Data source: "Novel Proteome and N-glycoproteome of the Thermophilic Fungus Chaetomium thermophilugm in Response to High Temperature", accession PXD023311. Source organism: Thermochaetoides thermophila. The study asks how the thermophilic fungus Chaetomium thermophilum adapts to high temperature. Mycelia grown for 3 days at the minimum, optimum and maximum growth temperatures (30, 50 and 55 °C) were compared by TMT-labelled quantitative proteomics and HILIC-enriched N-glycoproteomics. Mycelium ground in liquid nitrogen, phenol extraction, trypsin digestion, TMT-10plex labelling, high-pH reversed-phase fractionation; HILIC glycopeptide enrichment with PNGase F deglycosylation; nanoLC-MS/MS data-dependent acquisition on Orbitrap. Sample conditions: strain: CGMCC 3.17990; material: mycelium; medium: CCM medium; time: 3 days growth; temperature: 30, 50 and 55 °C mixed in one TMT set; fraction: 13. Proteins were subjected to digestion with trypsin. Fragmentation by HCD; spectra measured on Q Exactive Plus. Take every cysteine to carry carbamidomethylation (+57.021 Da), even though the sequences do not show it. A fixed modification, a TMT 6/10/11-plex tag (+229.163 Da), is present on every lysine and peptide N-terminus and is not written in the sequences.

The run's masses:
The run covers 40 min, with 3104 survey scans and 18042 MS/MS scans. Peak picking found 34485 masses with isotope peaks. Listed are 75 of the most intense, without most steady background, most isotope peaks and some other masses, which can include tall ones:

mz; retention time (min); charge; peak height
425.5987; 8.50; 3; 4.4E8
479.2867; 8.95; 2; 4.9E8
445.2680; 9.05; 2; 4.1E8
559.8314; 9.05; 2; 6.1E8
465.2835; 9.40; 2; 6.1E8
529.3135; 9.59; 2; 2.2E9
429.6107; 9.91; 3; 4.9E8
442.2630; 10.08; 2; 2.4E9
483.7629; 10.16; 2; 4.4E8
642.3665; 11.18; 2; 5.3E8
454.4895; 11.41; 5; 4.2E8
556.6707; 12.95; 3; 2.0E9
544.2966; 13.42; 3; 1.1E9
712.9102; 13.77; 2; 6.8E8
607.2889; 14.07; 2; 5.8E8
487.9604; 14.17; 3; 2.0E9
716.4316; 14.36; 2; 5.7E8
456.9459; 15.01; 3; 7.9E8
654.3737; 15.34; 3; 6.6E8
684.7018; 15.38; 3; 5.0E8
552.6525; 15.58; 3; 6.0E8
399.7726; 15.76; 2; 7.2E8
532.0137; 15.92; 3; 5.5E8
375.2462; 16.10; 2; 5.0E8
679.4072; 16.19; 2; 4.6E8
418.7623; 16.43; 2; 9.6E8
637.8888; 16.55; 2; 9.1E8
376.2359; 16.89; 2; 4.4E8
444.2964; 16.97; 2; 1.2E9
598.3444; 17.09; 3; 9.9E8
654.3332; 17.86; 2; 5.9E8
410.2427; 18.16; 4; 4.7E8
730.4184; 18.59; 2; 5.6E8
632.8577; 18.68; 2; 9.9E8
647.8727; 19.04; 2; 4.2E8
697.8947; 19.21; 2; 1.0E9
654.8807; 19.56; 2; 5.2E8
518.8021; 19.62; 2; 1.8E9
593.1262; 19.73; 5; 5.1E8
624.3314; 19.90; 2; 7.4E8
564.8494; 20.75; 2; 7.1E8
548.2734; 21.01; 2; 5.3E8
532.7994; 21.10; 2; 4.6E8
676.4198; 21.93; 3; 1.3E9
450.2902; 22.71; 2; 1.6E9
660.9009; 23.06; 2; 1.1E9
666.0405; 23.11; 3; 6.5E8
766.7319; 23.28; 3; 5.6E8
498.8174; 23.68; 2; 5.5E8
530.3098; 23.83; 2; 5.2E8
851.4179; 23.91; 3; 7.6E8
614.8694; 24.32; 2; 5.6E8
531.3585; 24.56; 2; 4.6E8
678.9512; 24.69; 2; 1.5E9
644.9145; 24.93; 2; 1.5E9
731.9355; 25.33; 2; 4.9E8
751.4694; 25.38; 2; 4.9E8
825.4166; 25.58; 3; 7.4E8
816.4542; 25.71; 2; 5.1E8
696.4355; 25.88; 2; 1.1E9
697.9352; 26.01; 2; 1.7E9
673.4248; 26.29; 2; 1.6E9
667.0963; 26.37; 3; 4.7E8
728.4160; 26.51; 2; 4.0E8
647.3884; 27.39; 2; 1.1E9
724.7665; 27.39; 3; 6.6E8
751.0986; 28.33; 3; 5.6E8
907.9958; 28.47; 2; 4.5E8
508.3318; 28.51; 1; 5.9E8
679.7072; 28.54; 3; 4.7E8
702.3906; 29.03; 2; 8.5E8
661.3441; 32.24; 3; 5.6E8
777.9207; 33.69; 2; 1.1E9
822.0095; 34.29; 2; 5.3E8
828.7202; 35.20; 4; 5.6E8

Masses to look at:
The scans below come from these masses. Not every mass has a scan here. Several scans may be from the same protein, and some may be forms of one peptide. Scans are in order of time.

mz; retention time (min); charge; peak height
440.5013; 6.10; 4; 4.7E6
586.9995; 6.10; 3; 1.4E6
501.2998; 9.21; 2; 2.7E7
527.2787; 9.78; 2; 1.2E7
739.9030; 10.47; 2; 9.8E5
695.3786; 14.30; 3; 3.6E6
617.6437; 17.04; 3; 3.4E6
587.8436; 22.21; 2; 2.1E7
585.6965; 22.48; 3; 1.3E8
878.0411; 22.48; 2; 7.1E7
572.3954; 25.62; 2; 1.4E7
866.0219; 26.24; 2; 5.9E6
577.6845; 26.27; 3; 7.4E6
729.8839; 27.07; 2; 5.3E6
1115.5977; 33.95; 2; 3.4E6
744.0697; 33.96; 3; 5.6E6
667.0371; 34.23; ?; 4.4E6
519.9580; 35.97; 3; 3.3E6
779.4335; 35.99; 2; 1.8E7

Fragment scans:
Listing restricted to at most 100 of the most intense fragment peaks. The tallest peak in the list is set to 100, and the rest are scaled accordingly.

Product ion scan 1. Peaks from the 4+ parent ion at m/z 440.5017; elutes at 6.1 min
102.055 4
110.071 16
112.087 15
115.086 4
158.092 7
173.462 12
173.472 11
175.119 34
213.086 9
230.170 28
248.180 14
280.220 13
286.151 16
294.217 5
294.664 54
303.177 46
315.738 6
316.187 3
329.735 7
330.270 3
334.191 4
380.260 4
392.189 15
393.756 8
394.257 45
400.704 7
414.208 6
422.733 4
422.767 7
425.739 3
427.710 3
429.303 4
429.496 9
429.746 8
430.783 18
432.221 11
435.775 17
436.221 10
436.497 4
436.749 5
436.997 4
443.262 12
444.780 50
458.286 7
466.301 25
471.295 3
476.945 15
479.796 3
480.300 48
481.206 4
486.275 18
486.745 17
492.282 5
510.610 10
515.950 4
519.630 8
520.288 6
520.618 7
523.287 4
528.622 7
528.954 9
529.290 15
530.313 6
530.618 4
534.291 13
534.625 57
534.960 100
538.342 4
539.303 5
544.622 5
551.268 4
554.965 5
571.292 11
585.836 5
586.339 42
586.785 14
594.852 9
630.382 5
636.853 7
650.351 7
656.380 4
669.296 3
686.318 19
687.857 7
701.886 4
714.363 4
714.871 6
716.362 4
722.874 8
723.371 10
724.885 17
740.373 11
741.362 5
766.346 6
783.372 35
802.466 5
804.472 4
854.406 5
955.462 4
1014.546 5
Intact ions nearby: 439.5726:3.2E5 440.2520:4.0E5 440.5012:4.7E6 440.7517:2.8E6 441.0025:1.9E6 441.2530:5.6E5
Peak assignments:
y1 +R 175.119
y2 +Q 303.177
y3 +E 432.221
y4(2+) +R 294.664
y6(2+) +PD 400.704
y7(2+) +A 436.221
y8(2+) +T 486.745
y9(2+) +E 551.268
y10(2+) +A 586.785
b1(2+) +K 294.217
b2(2+) +A 329.735
b3(2+) +E 394.257
b4(2+) +T 444.780
b5(2+) +A 480.300
b7(2+) +PD 586.339
b8(3+) +R 443.262
b9(3+) +E 486.275
y1-NH3 158.092
y2-NH3 286.151
y3-H2O 414.208
y4-NH3 571.292
y5-NH3 686.318
y6-NH3 783.372
y6-NH3(2+) 392.189
y7-NH3 854.406
y7-NH3(2+) 427.710
y8-NH3 955.462
b4-H2O(2+) 435.775
b5-H2O(2+) 471.295
internal PD 213.086
immonium E 102.055
immonium R-NH3 112.087
whole tag 230.170
Call: KAETAPDREQR, 99%
Protein: Bud site selection protein (CTHT_0035890, G0S724, Chaetomium thermophilum)

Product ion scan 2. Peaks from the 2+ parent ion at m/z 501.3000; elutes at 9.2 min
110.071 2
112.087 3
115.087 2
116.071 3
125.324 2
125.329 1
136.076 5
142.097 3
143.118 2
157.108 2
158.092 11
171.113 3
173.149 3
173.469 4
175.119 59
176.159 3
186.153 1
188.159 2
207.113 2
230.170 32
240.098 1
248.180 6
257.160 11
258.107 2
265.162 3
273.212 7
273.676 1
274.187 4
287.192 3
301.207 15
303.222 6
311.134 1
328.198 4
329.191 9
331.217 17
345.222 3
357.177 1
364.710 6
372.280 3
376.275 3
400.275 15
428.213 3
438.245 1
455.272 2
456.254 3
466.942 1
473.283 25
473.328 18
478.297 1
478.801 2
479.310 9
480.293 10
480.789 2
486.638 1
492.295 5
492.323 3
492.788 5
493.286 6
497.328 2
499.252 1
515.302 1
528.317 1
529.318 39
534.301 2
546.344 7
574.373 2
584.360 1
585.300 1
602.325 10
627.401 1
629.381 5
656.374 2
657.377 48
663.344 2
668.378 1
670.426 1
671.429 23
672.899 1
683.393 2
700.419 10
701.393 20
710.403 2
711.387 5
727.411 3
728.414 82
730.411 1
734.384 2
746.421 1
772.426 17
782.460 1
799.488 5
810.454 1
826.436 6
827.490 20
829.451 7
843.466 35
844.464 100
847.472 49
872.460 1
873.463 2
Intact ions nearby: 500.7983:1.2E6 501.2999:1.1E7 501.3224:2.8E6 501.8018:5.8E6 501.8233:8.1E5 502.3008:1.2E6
Peak assignments:
y1 +R 175.119
y2 +V 274.187
y3 +A 345.222
y4 +Q 473.283
y5 +E 602.325
y6 +V 701.393
b1 +A 301.207
b2 +V 400.275
b3 +E 529.318
b4 +Q 657.377
b5 +A 728.414
b6 +V 827.490
y1-H2O 157.108
y1-NH3 158.092
y2-NH3 257.160
y3-NH3 328.198
y4-H2O 455.272
y4-NH3 456.254
y5-NH3 585.300
b5-H2O 710.403
b5-NH3 711.387
b6-NH3 810.454
a1 273.212
a2 372.280
a4 629.381
a5 700.419
a6 799.488
parent-H2O(2+) 492.295
parent-NH3(2+) 492.788
internal AV-CO 143.118
internal AV 171.113
internal EQ-H2O 240.098
internal EQ 258.107
internal VEQ 357.177
internal VEQA 428.213
immonium R-NH3 112.087
whole tag 230.170
parent-NH3(2+) isotope 493.286
Call: AVEQAVR, 99%
Protein: Putative metal transporter protein (CTHT_0070510, G0SHM0, Chaetomium thermophilum)

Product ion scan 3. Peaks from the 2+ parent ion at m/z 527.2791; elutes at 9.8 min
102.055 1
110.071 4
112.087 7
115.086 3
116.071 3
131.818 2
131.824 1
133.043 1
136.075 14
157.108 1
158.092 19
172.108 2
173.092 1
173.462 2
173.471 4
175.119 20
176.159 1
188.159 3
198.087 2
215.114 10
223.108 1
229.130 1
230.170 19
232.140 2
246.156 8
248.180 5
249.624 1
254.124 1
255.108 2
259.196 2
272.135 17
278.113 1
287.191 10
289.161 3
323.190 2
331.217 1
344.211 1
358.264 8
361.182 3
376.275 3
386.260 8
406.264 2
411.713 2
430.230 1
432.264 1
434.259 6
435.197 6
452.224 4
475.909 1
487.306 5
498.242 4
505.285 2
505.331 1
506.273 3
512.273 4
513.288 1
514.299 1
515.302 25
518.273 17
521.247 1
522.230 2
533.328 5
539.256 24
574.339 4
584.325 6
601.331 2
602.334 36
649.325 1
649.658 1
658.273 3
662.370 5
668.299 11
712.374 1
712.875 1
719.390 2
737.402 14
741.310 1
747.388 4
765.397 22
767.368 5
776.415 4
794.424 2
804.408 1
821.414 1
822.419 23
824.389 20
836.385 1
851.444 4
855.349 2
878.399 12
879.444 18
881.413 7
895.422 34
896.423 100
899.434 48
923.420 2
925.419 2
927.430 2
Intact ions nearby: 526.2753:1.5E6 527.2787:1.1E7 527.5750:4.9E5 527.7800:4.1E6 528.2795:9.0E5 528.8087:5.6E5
Peak assignments:
y1 +R 175.119
y2 +G 232.140
y3 +G 289.161
y4 +Y 452.224
y5 +S 539.256
y6 +E 668.299
y7 +V 767.368
b1 +G 287.191
b2 +V 386.260
b3 +E 515.302
b4 +S 602.334
b5 +Y 765.397
b6 +G 822.419
b7 +G 879.444
y1-H2O 157.108
y1-NH3 158.092
y2-NH3 215.114
y3-NH3 272.135
y4-NH3 435.197
y5-H2O 521.247
y5-NH3 522.230
b4-H2O 584.325
b5-H2O 747.388
b6-H2O 804.408
a1 259.196
a2 358.264
a3 487.306
a4 574.339
a5 737.402
a6 794.424
a7 851.444
parent-H2O(2+) 518.273
internal YGG 278.113
immonium E 102.055
immonium R-NH3 112.087
immonium Y 136.075
whole tag 230.170
Call: GVESYGGR, 99%
Protein: Putative metal transporter protein (CTHT_0070510, G0SHM0, Chaetomium thermophilum)

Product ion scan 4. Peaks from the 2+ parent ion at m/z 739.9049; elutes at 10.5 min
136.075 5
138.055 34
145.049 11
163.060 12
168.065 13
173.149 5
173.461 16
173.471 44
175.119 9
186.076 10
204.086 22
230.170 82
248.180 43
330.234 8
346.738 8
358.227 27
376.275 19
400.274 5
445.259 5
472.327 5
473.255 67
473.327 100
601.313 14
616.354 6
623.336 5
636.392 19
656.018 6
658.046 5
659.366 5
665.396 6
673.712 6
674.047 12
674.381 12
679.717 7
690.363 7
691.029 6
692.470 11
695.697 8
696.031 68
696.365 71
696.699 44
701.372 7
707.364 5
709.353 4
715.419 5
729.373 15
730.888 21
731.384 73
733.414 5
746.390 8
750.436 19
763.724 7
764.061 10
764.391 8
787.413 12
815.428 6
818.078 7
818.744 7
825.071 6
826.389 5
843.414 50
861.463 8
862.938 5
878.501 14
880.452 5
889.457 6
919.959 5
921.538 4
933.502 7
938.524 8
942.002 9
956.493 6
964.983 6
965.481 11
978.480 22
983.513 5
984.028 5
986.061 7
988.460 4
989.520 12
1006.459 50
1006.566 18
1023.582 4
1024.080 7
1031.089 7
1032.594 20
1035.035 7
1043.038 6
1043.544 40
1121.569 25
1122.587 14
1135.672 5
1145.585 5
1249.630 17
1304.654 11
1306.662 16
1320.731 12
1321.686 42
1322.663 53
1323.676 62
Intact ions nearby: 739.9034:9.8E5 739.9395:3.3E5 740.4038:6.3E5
Peak assignments:
y1 +K 376.275
y2 +P 473.327
y3 +Y 636.392
y4 +N 750.436
y5 +Q 878.501
y7 +DQ 1121.569
b1 +Q 358.227
b2 +D 473.255
b3 +Q 601.313
b4 +Q 729.373
b5 +N 843.414
y4-NH3 733.414
y5-NH3 861.463
y6-NH3 989.520
b5-NH3 826.389
b6-H2O 988.460
a1 330.234
a2 445.259
a4 701.372
parent-NH3(2+) 731.384
immonium Y 136.075
whole tag 230.170
Call: QDQQNYPK, 99%
Protein: Bud site selection protein (CTHT_0035890, G0S724, Chaetomium thermophilum)

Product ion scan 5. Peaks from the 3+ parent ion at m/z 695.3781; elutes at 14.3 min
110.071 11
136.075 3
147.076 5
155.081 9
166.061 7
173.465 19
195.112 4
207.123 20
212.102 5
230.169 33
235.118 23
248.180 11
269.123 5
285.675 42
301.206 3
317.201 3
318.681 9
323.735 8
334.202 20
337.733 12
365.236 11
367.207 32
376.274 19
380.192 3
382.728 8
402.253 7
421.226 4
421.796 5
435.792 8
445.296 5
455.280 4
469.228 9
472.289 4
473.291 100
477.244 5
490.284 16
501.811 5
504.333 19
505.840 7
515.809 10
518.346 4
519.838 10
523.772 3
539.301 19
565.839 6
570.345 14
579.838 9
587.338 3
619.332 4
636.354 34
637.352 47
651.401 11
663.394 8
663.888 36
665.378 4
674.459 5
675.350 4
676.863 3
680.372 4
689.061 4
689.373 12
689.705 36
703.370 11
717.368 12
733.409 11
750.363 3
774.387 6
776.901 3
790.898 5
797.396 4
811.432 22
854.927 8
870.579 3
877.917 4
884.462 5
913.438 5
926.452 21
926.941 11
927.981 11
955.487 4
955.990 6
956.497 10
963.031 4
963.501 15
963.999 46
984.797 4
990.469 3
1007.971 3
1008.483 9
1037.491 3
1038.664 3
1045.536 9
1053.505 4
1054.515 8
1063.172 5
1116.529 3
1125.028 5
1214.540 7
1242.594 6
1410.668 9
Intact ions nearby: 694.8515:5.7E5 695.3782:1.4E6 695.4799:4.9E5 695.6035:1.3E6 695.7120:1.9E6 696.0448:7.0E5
Peak assignments:
y1 +K 376.274
y2 +Q 504.333
y3 +F 651.401
y4 +C 811.432
y5 +D 926.452
y6 +Q 1054.515
y7 +C 1214.540
y9 +PV 1410.668
y10(2+) +K 884.462
b1 +S 317.201
b2 +K 674.459
b2(2+) 337.733
b4 +PV 870.579
b4(2+) 435.792
b5(2+) +C 515.809
b6(2+) +Q 579.838
b7(2+) +D 637.352
b8(2+) +C 717.368
b9(2+) +F 790.898
b10(2+) +Q 854.927
y6-NH3 1037.491
parent-H2O(3+) 689.373
parent-NH3(3+) 689.705
whole tag 230.169
Call: SKPVCQDCFQK, 99%
Protein: Cytoplasmic tRNA 2-thiolation protein 2 (NCS2, G0SFJ9, Chaetomium thermophilum)

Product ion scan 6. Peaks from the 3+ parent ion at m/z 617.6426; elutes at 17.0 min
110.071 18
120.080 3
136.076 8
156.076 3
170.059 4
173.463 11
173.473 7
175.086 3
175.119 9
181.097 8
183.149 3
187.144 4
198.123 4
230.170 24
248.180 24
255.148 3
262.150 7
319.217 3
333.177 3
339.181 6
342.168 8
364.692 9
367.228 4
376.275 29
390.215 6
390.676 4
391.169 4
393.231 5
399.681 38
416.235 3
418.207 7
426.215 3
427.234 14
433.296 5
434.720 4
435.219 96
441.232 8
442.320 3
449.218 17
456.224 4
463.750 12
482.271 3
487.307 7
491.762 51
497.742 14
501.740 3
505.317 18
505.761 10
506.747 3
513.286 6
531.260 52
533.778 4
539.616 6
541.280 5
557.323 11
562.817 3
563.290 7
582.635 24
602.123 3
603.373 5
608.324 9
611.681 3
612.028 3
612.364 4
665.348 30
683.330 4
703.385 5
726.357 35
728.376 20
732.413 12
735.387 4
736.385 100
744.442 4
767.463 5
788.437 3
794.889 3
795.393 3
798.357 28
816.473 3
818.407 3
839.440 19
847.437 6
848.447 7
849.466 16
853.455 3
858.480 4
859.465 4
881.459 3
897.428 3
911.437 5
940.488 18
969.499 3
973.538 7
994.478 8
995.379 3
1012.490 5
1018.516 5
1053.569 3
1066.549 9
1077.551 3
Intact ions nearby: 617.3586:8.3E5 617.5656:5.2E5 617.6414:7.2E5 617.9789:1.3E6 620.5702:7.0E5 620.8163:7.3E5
Peak assignments:
y1 +R 175.119
y4 +QPY 563.290
y5 +Y 726.357
y6 +I 839.440
y7 +T 940.488
y8 +L 1053.569
b1 +H 367.228
b4 +SND 683.330
b4(2+) 342.168
b5 +D 798.357
b5(2+) 399.681
b6 +L 911.437
b6(2+) 456.224
b7 +T 1012.490
b7(2+) 506.747
y3-NH3 418.207
b5-H2O(2+) 390.676
b5-NH3(2+) 391.169
b7-H2O 994.478
b7-H2O(2+) 497.742
immonium H 110.071
immonium Y 136.076
whole tag 230.170
Call: HSNDDLTIYQPYR, 99%
Protein: Protein CFT1 (CTHT_0058560, G0SCW0, Chaetomium thermophilum)

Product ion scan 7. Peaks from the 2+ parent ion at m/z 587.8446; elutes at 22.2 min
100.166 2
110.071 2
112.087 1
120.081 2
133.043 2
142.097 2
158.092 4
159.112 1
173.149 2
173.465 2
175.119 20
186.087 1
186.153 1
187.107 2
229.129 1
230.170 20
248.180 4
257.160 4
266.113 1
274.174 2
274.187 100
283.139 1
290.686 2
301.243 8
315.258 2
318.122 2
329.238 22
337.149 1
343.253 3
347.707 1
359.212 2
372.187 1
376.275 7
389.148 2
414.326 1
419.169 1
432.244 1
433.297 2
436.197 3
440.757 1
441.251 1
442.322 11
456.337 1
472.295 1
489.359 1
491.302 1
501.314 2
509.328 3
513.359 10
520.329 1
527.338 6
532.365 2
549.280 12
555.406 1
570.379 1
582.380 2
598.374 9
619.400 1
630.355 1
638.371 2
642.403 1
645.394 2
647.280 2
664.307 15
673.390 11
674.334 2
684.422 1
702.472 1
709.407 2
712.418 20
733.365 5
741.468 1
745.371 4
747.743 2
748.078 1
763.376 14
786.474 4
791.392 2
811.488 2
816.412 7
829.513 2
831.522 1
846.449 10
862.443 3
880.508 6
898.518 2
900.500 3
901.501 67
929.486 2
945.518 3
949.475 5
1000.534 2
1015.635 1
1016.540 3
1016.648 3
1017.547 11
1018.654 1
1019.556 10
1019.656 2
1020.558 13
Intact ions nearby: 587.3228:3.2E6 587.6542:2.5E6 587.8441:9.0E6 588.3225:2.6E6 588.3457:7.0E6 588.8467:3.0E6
Peak assignments:
y1 +R 175.119
y2 +V 274.187
y6 733.365
y7 +I 846.449
b1 +V 329.238
b2 +I 442.322
b3 +A 513.359
b4 +C 673.390
b5 +L 786.474
b6 +D 901.501
y1-NH3 158.092
y2-NH3 257.160
y3-NH3 372.187
a1 301.243
a2 414.326
a4 645.394
internal CLD 389.148
immonium R-NH3 112.087
immonium C(cam) 133.043
whole tag 230.170
Call: VIACLDVR, 99%
Protein: Imidazole glycerol phosphate synthase hisHF (CTHT_0040360, G0S9Y8, Chaetomium thermophilum)

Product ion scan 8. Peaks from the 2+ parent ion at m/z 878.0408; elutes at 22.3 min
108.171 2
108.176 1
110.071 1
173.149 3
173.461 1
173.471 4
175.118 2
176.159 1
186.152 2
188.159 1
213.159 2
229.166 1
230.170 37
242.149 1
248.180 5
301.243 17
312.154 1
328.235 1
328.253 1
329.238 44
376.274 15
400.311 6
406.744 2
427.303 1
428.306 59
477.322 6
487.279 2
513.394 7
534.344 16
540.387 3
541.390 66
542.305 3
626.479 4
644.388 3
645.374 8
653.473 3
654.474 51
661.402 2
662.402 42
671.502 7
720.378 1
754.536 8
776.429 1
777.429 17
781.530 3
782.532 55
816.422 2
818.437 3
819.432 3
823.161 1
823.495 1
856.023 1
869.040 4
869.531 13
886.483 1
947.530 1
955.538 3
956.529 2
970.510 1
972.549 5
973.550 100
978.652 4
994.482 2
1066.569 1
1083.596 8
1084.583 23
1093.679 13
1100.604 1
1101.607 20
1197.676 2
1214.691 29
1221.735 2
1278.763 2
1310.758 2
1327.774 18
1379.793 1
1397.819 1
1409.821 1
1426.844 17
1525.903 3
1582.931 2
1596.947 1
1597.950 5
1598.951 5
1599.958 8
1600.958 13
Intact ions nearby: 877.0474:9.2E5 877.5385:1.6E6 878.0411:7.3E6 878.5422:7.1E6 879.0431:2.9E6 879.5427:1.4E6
Peak assignments:
y1 +K 376.274
y2 +T 477.322
y3 +G 534.344
y4 +Q 662.402
y5 +D 777.429
y7 +PV 973.550
y7(2+) 487.279
y8 +Q 1101.607
y9 +I 1214.691
y10 +I 1327.774
y11 +V 1426.844
b1 +V 329.238
b2 +V 428.306
b3 +I 541.390
b4 +I 654.474
b5 +Q 782.532
b7 +PV 978.652
b8 +D 1093.679
b9 +Q 1221.735
b10 +G 1278.763
y4-H2O 644.388
y4-NH3 645.374
y7-H2O 955.538
y7-NH3 956.529
y8-H2O 1083.596
y8-NH3 1084.583
y8-H2O(2+) 542.305
y10-NH3 1310.758
y11-NH3 1409.821
a1 301.243
a2 400.311
a3 513.394
a4 626.479
a5 754.536
parent-H2O(2+) 869.040
parent-NH3(2+) 869.531
internal VI 213.159
internal IQ 242.149
internal PVD 312.154
whole tag 230.170
Call: VVIIQPVDQGTK, 99%
Protein: 60S ribosomal protein L27 (CTHT_0002720, G0RZE9, Chaetomium thermophilum)

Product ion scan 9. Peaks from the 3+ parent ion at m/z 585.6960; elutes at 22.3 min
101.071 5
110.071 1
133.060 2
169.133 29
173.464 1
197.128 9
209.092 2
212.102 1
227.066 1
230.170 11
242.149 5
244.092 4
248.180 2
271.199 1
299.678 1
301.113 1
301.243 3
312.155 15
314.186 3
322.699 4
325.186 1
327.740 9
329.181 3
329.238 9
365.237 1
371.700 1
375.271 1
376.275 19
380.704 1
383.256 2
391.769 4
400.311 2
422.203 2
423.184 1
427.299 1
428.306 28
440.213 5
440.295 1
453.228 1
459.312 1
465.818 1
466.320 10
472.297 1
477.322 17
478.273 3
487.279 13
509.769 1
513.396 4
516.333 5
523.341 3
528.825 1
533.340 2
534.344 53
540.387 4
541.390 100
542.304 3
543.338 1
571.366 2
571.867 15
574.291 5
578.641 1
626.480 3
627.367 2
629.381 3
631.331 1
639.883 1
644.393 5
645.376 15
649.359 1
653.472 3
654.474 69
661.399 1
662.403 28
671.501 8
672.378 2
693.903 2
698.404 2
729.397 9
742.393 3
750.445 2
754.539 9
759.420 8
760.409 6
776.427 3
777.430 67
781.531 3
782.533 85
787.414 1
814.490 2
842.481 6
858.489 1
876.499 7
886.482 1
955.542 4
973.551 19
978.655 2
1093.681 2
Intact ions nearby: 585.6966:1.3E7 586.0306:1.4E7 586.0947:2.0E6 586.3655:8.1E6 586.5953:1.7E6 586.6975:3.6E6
Same neutral mass as scan 8, in a different charge state and at about the same time. Recurring here: that scan's b8, y1, y2, y3, y4, y5, y7 and y7(2+).
Peak assignments:
y1 +K 376.275
y2 +T 477.322
y3 +G 534.344
y4 +Q 662.403
y5 +D 777.430
y6 +V 876.499
y7 +P 973.551
y7(2+) 487.279
b1 +V 329.238
b2 +V 428.306
b3 +I 541.390
b4 +I 654.474
b5 +Q 782.533
b7 +PV 978.655
b8 +D 1093.681
y2-H2O 459.312
y3-H2O 516.333
y4-H2O 644.393
y4-NH3 645.376
y4-H2O(2+) 322.699
y5-H2O 759.420
y5-NH3 760.409
y5-NH3(2+) 380.704
y6-H2O 858.489
y7-H2O 955.542
y7-H2O(2+) 478.273
y8-H2O(2+) 542.304
a1 301.243
a2 400.311
a3 513.396
a4 626.480
a5 754.539
internal PV-CO 169.133
internal PV 197.128
internal IQ 242.149
internal DQ 244.092
internal DQG 301.113
internal PVD 312.155
internal QPV 325.186
internal QPVD 440.213
immonium Q 101.071
whole tag 230.170
Call: VVIIQPVDQGTK, 99%
Protein: 60S ribosomal protein L27 (CTHT_0002720, G0RZE9, Chaetomium thermophilum)

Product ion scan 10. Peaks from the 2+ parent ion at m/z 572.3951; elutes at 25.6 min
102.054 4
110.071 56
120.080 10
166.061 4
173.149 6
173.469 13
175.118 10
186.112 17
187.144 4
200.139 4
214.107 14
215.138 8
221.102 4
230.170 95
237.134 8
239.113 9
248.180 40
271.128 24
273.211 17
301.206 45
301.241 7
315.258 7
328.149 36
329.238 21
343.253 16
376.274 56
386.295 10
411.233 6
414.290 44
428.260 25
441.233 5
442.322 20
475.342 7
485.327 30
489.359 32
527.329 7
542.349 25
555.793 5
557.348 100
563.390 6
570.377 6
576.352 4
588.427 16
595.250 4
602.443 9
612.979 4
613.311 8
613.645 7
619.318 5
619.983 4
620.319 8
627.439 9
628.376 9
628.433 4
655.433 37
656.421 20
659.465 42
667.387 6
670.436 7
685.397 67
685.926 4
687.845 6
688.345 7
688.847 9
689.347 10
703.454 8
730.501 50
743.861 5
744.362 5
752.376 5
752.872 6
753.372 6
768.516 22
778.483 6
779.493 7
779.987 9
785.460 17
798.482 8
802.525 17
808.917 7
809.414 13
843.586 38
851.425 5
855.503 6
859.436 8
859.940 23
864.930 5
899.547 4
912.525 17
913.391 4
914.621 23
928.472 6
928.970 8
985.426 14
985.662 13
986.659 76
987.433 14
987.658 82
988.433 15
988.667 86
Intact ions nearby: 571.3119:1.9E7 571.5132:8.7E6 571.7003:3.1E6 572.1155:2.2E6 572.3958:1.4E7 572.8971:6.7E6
Peak assignments:
y1 +K 376.274
y2 +L 489.359
y3 +I 602.443
y4 +G 659.465
y5 +A 730.501
y6 +L 843.586
b1 +A 301.206
b2 +L 414.290
b3 +A 485.327
b4 +G 542.349
b5 +I 655.433
b6 +L 768.516
a1 273.211
a2 386.295
a5 627.439
parent-H2O(2+) 563.390
whole tag 230.170
Call: ALAGILK, 90%; alternatively AIAGLLK, 10%
Protein: Bud site selection protein (CTHT_0035890, G0S724, Chaetomium thermophilum)

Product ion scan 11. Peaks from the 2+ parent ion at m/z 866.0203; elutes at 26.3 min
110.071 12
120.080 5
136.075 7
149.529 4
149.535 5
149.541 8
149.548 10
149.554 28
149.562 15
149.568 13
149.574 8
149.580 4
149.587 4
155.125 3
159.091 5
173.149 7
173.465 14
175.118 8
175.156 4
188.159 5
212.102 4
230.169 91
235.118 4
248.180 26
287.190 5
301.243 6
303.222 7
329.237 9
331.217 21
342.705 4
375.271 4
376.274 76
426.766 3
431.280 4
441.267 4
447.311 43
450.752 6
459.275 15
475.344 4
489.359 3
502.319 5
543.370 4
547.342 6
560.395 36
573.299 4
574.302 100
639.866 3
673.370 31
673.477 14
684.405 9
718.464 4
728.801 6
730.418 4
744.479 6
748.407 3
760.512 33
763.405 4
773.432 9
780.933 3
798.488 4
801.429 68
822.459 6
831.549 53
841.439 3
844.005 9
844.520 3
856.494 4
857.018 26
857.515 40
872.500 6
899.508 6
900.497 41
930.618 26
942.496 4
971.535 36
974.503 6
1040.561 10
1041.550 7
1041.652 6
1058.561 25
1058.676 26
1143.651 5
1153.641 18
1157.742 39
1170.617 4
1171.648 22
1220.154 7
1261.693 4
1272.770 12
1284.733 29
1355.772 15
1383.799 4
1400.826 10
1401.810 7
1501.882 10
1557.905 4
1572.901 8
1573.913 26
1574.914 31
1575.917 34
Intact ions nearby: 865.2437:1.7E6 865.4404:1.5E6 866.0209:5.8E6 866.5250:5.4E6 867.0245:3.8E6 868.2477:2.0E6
Peak assignments:
y1 +K 376.274
y2 +A 447.311
y3 +L 560.395
y4 +L 673.477
y5 +S 760.512
y6 +A 831.549
y7 +V 930.618
y8 +Q 1058.676
y9 +V 1157.742
y10 +D 1272.770
y11 +Q 1400.826
b1 +T 331.217
b2 +Q 459.275
b3 +D 574.302
b4 +V 673.370
b5 +Q 801.429
b6 +V 900.497
b7 +A 971.535
b8 +S 1058.561
b9 +L 1171.648
b10 +L 1284.733
b11 +A 1355.772
y3-NH3 543.370
y8-NH3 1041.652
y11-NH3 1383.799
b2-H2O 441.267
b8-H2O 1040.561
b9-H2O 1153.641
a1 303.222
a2 431.280
a5 773.432
a6 872.500
a9 1143.651
parent-H2O(2+) 857.018
parent-NH3(2+) 857.515
whole tag 230.169
Call: TQDVQVASLLAK, 99%
Protein: Bud site selection protein (CTHT_0035890, G0S724, Chaetomium thermophilum)

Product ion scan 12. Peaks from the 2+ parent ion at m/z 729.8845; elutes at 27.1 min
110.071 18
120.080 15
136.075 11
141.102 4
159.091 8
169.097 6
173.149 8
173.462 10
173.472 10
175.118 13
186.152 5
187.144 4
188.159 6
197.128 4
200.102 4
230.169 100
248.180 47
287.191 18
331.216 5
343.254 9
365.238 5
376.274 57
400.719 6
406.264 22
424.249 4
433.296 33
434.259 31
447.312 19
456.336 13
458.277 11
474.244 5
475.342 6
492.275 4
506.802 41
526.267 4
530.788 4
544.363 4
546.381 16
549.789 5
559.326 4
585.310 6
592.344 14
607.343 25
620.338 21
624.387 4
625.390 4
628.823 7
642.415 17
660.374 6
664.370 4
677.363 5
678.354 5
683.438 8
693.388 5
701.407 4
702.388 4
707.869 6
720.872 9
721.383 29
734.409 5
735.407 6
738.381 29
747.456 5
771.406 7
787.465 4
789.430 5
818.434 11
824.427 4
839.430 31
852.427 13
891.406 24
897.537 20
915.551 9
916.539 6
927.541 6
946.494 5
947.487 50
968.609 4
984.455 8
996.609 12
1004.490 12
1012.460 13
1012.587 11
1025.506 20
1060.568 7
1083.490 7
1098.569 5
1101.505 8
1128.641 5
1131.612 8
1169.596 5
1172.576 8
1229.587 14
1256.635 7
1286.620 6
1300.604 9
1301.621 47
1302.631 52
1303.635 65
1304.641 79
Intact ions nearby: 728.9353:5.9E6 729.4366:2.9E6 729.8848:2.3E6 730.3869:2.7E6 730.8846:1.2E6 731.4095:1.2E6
Peak assignments:
y1 +K 376.274
y2 +A 447.312
y3 +C 607.343
y4 +M 738.381
y5 +T 839.430
y6 +W 1025.506
y7 +F 1172.576
b1 +G 287.191
b2 +F 434.259
b3 +W 620.338
b4 +T 721.383
b5 +M 852.427
b6 +C 1012.460
b7 +A 1083.490
a2 406.264
a3 592.344
a4 693.388
a5 824.427
a6 984.455
parent-H2O(2+) 720.872
immonium F 120.080
immonium W 159.091
whole tag 230.169
Call: GFWTMCAK, 99%
Protein: Protein CFT1 (CTHT_0058560, G0SCW0, Chaetomium thermophilum)

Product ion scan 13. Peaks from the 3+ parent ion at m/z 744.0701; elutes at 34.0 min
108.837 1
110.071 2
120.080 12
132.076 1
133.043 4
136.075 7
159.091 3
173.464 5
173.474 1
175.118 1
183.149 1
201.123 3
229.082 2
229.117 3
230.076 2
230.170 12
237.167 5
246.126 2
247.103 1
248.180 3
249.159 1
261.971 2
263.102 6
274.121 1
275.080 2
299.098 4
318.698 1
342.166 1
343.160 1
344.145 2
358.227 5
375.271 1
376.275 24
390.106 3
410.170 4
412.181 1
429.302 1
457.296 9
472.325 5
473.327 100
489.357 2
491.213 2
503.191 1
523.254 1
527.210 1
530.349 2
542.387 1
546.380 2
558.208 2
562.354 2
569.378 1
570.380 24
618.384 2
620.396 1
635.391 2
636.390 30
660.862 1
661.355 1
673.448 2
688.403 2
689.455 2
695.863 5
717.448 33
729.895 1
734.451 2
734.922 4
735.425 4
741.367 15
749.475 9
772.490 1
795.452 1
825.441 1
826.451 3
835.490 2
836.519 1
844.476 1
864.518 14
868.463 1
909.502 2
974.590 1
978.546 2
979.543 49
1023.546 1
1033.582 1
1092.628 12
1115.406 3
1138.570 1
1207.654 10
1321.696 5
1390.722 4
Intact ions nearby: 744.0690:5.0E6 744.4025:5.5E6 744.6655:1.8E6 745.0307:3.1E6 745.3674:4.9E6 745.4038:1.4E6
Peak assignments:
y1 +K 376.275
y2 +P 473.327
y2(2+) 237.167
y3 +Y 636.390
y3(2+) 318.698
y4 +L 749.475
y5 +C 909.502
y6 +N 1023.546
y7 +D 1138.570
b1 +Q 358.227
b2 +V 457.296
b3 +L 570.380
b4 +F 717.448
b5 +F 864.518
b6 +D 979.543
b7 +I 1092.628
b8 +D 1207.654
b9 +N 1321.696
y3-H2O 618.384
a2 429.302
a3 542.387
a4 689.455
a5 836.519
internal DI-CO 201.123
internal DI 229.117
internal DN 230.076
internal CL-CO 246.126
internal FD 263.102
internal CL 274.121
internal NC 275.080
internal IDN 343.160
internal DID 344.145
internal DNC 390.106
internal FFD 410.170
internal FDID 491.213
internal IDNC 503.191
internal LFFD 523.254
immonium F 120.080
immonium C(cam) 133.043
immonium Y 136.075
whole tag 230.170
Call: QVLFFDIDNCLYPK, 99%
Protein: Phosphatase-like protein (CTHT_0029560, G0S8E1, Chaetomium thermophilum)

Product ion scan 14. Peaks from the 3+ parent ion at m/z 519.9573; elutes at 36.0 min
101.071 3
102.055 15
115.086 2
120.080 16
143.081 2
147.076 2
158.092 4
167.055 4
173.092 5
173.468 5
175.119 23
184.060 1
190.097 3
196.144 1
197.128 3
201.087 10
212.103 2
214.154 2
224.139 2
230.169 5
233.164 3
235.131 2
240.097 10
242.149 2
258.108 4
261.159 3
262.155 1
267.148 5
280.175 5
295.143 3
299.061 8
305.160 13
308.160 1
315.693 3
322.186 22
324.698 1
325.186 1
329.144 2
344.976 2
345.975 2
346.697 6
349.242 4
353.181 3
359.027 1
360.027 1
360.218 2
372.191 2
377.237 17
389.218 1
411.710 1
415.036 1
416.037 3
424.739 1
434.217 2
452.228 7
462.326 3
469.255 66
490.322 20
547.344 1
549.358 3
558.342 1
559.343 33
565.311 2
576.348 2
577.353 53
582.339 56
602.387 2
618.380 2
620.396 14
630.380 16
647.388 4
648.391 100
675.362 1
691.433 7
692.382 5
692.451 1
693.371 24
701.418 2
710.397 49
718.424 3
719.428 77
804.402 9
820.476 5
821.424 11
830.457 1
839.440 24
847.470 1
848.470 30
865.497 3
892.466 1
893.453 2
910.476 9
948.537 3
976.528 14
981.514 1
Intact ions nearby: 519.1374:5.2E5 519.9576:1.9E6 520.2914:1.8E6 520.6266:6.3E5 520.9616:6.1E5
Peak assignments:
y1 +R 175.119
y2 +F 322.186
y3 +F 469.255
y3(2+) 235.131
y4 +L 582.339
y5 +Q 710.397
y6 +E 839.440
y7 +A 910.476
y8 +A 981.514
b1 +F 377.237
b2 +L 490.322
b3 +S 577.353
b4 +A 648.391
b5 +A 719.428
b6 +E 848.470
b7 +Q 976.528
y1-NH3 158.092
y2-NH3 305.160
y3-NH3 452.228
y4-NH3 565.311
y5-NH3 693.371
y6-H2O 821.424
y6-NH3(2+) 411.710
y7-H2O 892.466
y7-NH3 893.453
b3-H2O 559.343
b4-H2O 630.380
b5-H2O 701.418
b6-H2O 830.457
a1 349.242
a2 462.326
a3 549.358
a4 620.396
a5 691.433
a6 820.476
a7 948.537
internal AA-CO 115.086
internal AA 143.081
internal AE-CO 173.092
internal AE 201.087
internal QL-CO 214.154
internal LF-CO 233.164
internal EQ-H2O 240.097
internal QL 242.149
internal EQ 258.108
internal LF 261.159
internal FF-CO 267.148
internal FF 295.143
internal AEQ 329.144
internal QLF 389.218
immonium Q 101.071
immonium E 102.055
immonium F 120.080
whole tag 230.169
Call: FLSAAEQLFFR, 99%
Protein: Bud site selection protein (CTHT_0035890, G0S724, Chaetomium thermophilum)

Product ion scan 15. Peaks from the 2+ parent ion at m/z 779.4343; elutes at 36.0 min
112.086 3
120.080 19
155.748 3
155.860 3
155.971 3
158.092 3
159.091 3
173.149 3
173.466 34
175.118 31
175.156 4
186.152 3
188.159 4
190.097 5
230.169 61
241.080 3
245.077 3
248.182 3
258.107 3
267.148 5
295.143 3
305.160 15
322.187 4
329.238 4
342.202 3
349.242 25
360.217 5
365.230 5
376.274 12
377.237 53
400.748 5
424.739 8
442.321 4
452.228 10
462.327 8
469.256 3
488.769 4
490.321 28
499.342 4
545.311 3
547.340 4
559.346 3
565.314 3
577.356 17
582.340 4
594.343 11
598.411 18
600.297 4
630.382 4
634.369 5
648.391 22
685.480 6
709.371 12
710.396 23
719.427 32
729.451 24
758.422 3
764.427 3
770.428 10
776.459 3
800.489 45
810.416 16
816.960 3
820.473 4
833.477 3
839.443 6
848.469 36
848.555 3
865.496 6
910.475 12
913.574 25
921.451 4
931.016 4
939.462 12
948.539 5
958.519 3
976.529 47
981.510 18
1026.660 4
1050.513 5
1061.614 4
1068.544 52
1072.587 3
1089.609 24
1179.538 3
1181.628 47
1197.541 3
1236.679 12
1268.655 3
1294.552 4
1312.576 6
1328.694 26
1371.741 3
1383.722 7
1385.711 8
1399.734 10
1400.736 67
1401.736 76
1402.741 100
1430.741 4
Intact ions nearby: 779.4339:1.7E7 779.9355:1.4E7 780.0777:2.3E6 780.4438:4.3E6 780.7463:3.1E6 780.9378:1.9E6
The same neutral mass as scan 14, in a different charge state and at about the same time. Shared peaks include scan 14's y1, y2, y3, y4, y5, y6, y7 and y8.
Peak assignments:
y1 +R 175.118
y2 +F 322.187
y3 +F 469.256
y4 +L 582.340
y5 +Q 710.396
y6 +E 839.443
y7 +A 910.475
y8 +A 981.510
y9 +S 1068.544
y10 +L 1181.628
b1 +F 377.237
b2 +L 490.321
b3 +S 577.356
b4 +A 648.391
b5 +A 719.427
b6 +E 848.469
b7 +Q 976.529
b8 +L 1089.609
b9 +F 1236.679
y1-NH3 158.092
y2-NH3 305.160
y3-NH3 452.228
y4-NH3 565.314
b3-H2O 559.346
b4-H2O 630.382
b7-H2O 958.519
b8-NH3 1072.587
a1 349.242
a2 462.327
a6 820.473
a7 948.539
a8 1061.614
parent-H2O(2+) 770.428
internal EQ 258.107
internal FF-CO 267.148
internal FF 295.143
immonium R-NH3 112.086
immonium F 120.080
whole tag 230.169
Call: FLSAAEQLFFR, 99%
Protein: Bud site selection protein (CTHT_0035890, G0S724, Chaetomium thermophilum)

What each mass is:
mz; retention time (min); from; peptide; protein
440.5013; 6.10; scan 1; KAETAPDREQR; Bud site selection protein (G0S724)
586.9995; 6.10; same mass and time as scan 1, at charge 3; KAETAPDREQR; Bud site selection protein (G0S724)
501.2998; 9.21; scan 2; AVEQAVR; Putative metal transporter protein (G0SHM0)
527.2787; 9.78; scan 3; GVESYGGR; Putative metal transporter protein (G0SHM0)
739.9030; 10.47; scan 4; QDQQNYPK; Bud site selection protein (G0S724)
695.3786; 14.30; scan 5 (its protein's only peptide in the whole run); SKPVCQDCFQK; NCS2 (rests on one peptide)
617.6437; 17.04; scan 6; HSNDDLTIYQPYR; Protein CFT1 (G0SCW0)
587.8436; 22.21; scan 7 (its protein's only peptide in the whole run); VIACLDVR; Imidazole glycerol phosphate synthase hisHF (G0S9Y8) (rests on one peptide)
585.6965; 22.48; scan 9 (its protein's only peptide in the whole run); VVIIQPVDQGTK; 60S ribosomal protein L27 (G0RZE9) (rests on one peptide)
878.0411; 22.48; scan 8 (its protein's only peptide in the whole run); VVIIQPVDQGTK; 60S ribosomal protein L27 (G0RZE9) (rests on one peptide)
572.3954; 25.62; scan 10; ALAGILK; Bud site selection protein (G0S724)
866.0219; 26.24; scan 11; TQDVQVASLLAK; Bud site selection protein (G0S724)
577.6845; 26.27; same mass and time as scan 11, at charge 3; TQDVQVASLLAK; Bud site selection protein (G0S724)
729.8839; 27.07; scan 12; GFWTMCAK; Protein CFT1 (G0SCW0)
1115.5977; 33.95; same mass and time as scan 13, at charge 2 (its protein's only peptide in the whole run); QVLFFDIDNCLYPK; Phosphatase-like protein (G0S8E1) (rests on one peptide)
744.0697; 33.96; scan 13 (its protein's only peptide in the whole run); QVLFFDIDNCLYPK; Phosphatase-like protein (G0S8E1) (rests on one peptide)
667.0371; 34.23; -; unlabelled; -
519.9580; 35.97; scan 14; FLSAAEQLFFR; Bud site selection protein (G0S724)
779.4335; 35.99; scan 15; FLSAAEQLFFR; Bud site selection protein (G0S724)

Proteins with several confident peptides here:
- Scans 1, 4, 10, 11, 14 and 15: 5 peptides of Bud site selection protein (CTHT_0035890, G0S724, Chaetomium thermophilum). These scans cover residues 177-187, 233-244, 283-293, 438-445 and 604-610 of its 694 residues.
- Scans 2 and 3: 2 peptides of Putative metal transporter protein (CTHT_0070510, G0SHM0, Chaetomium thermophilum). These scans cover residues 316-322 and 343-350 of its 385 residues.
- Scans 6 and 12: 2 peptides of Protein CFT1 (CTHT_0058560, G0SCW0, Chaetomium thermophilum). These scans cover residues 597-604 and 864-876 of its 1460 residues.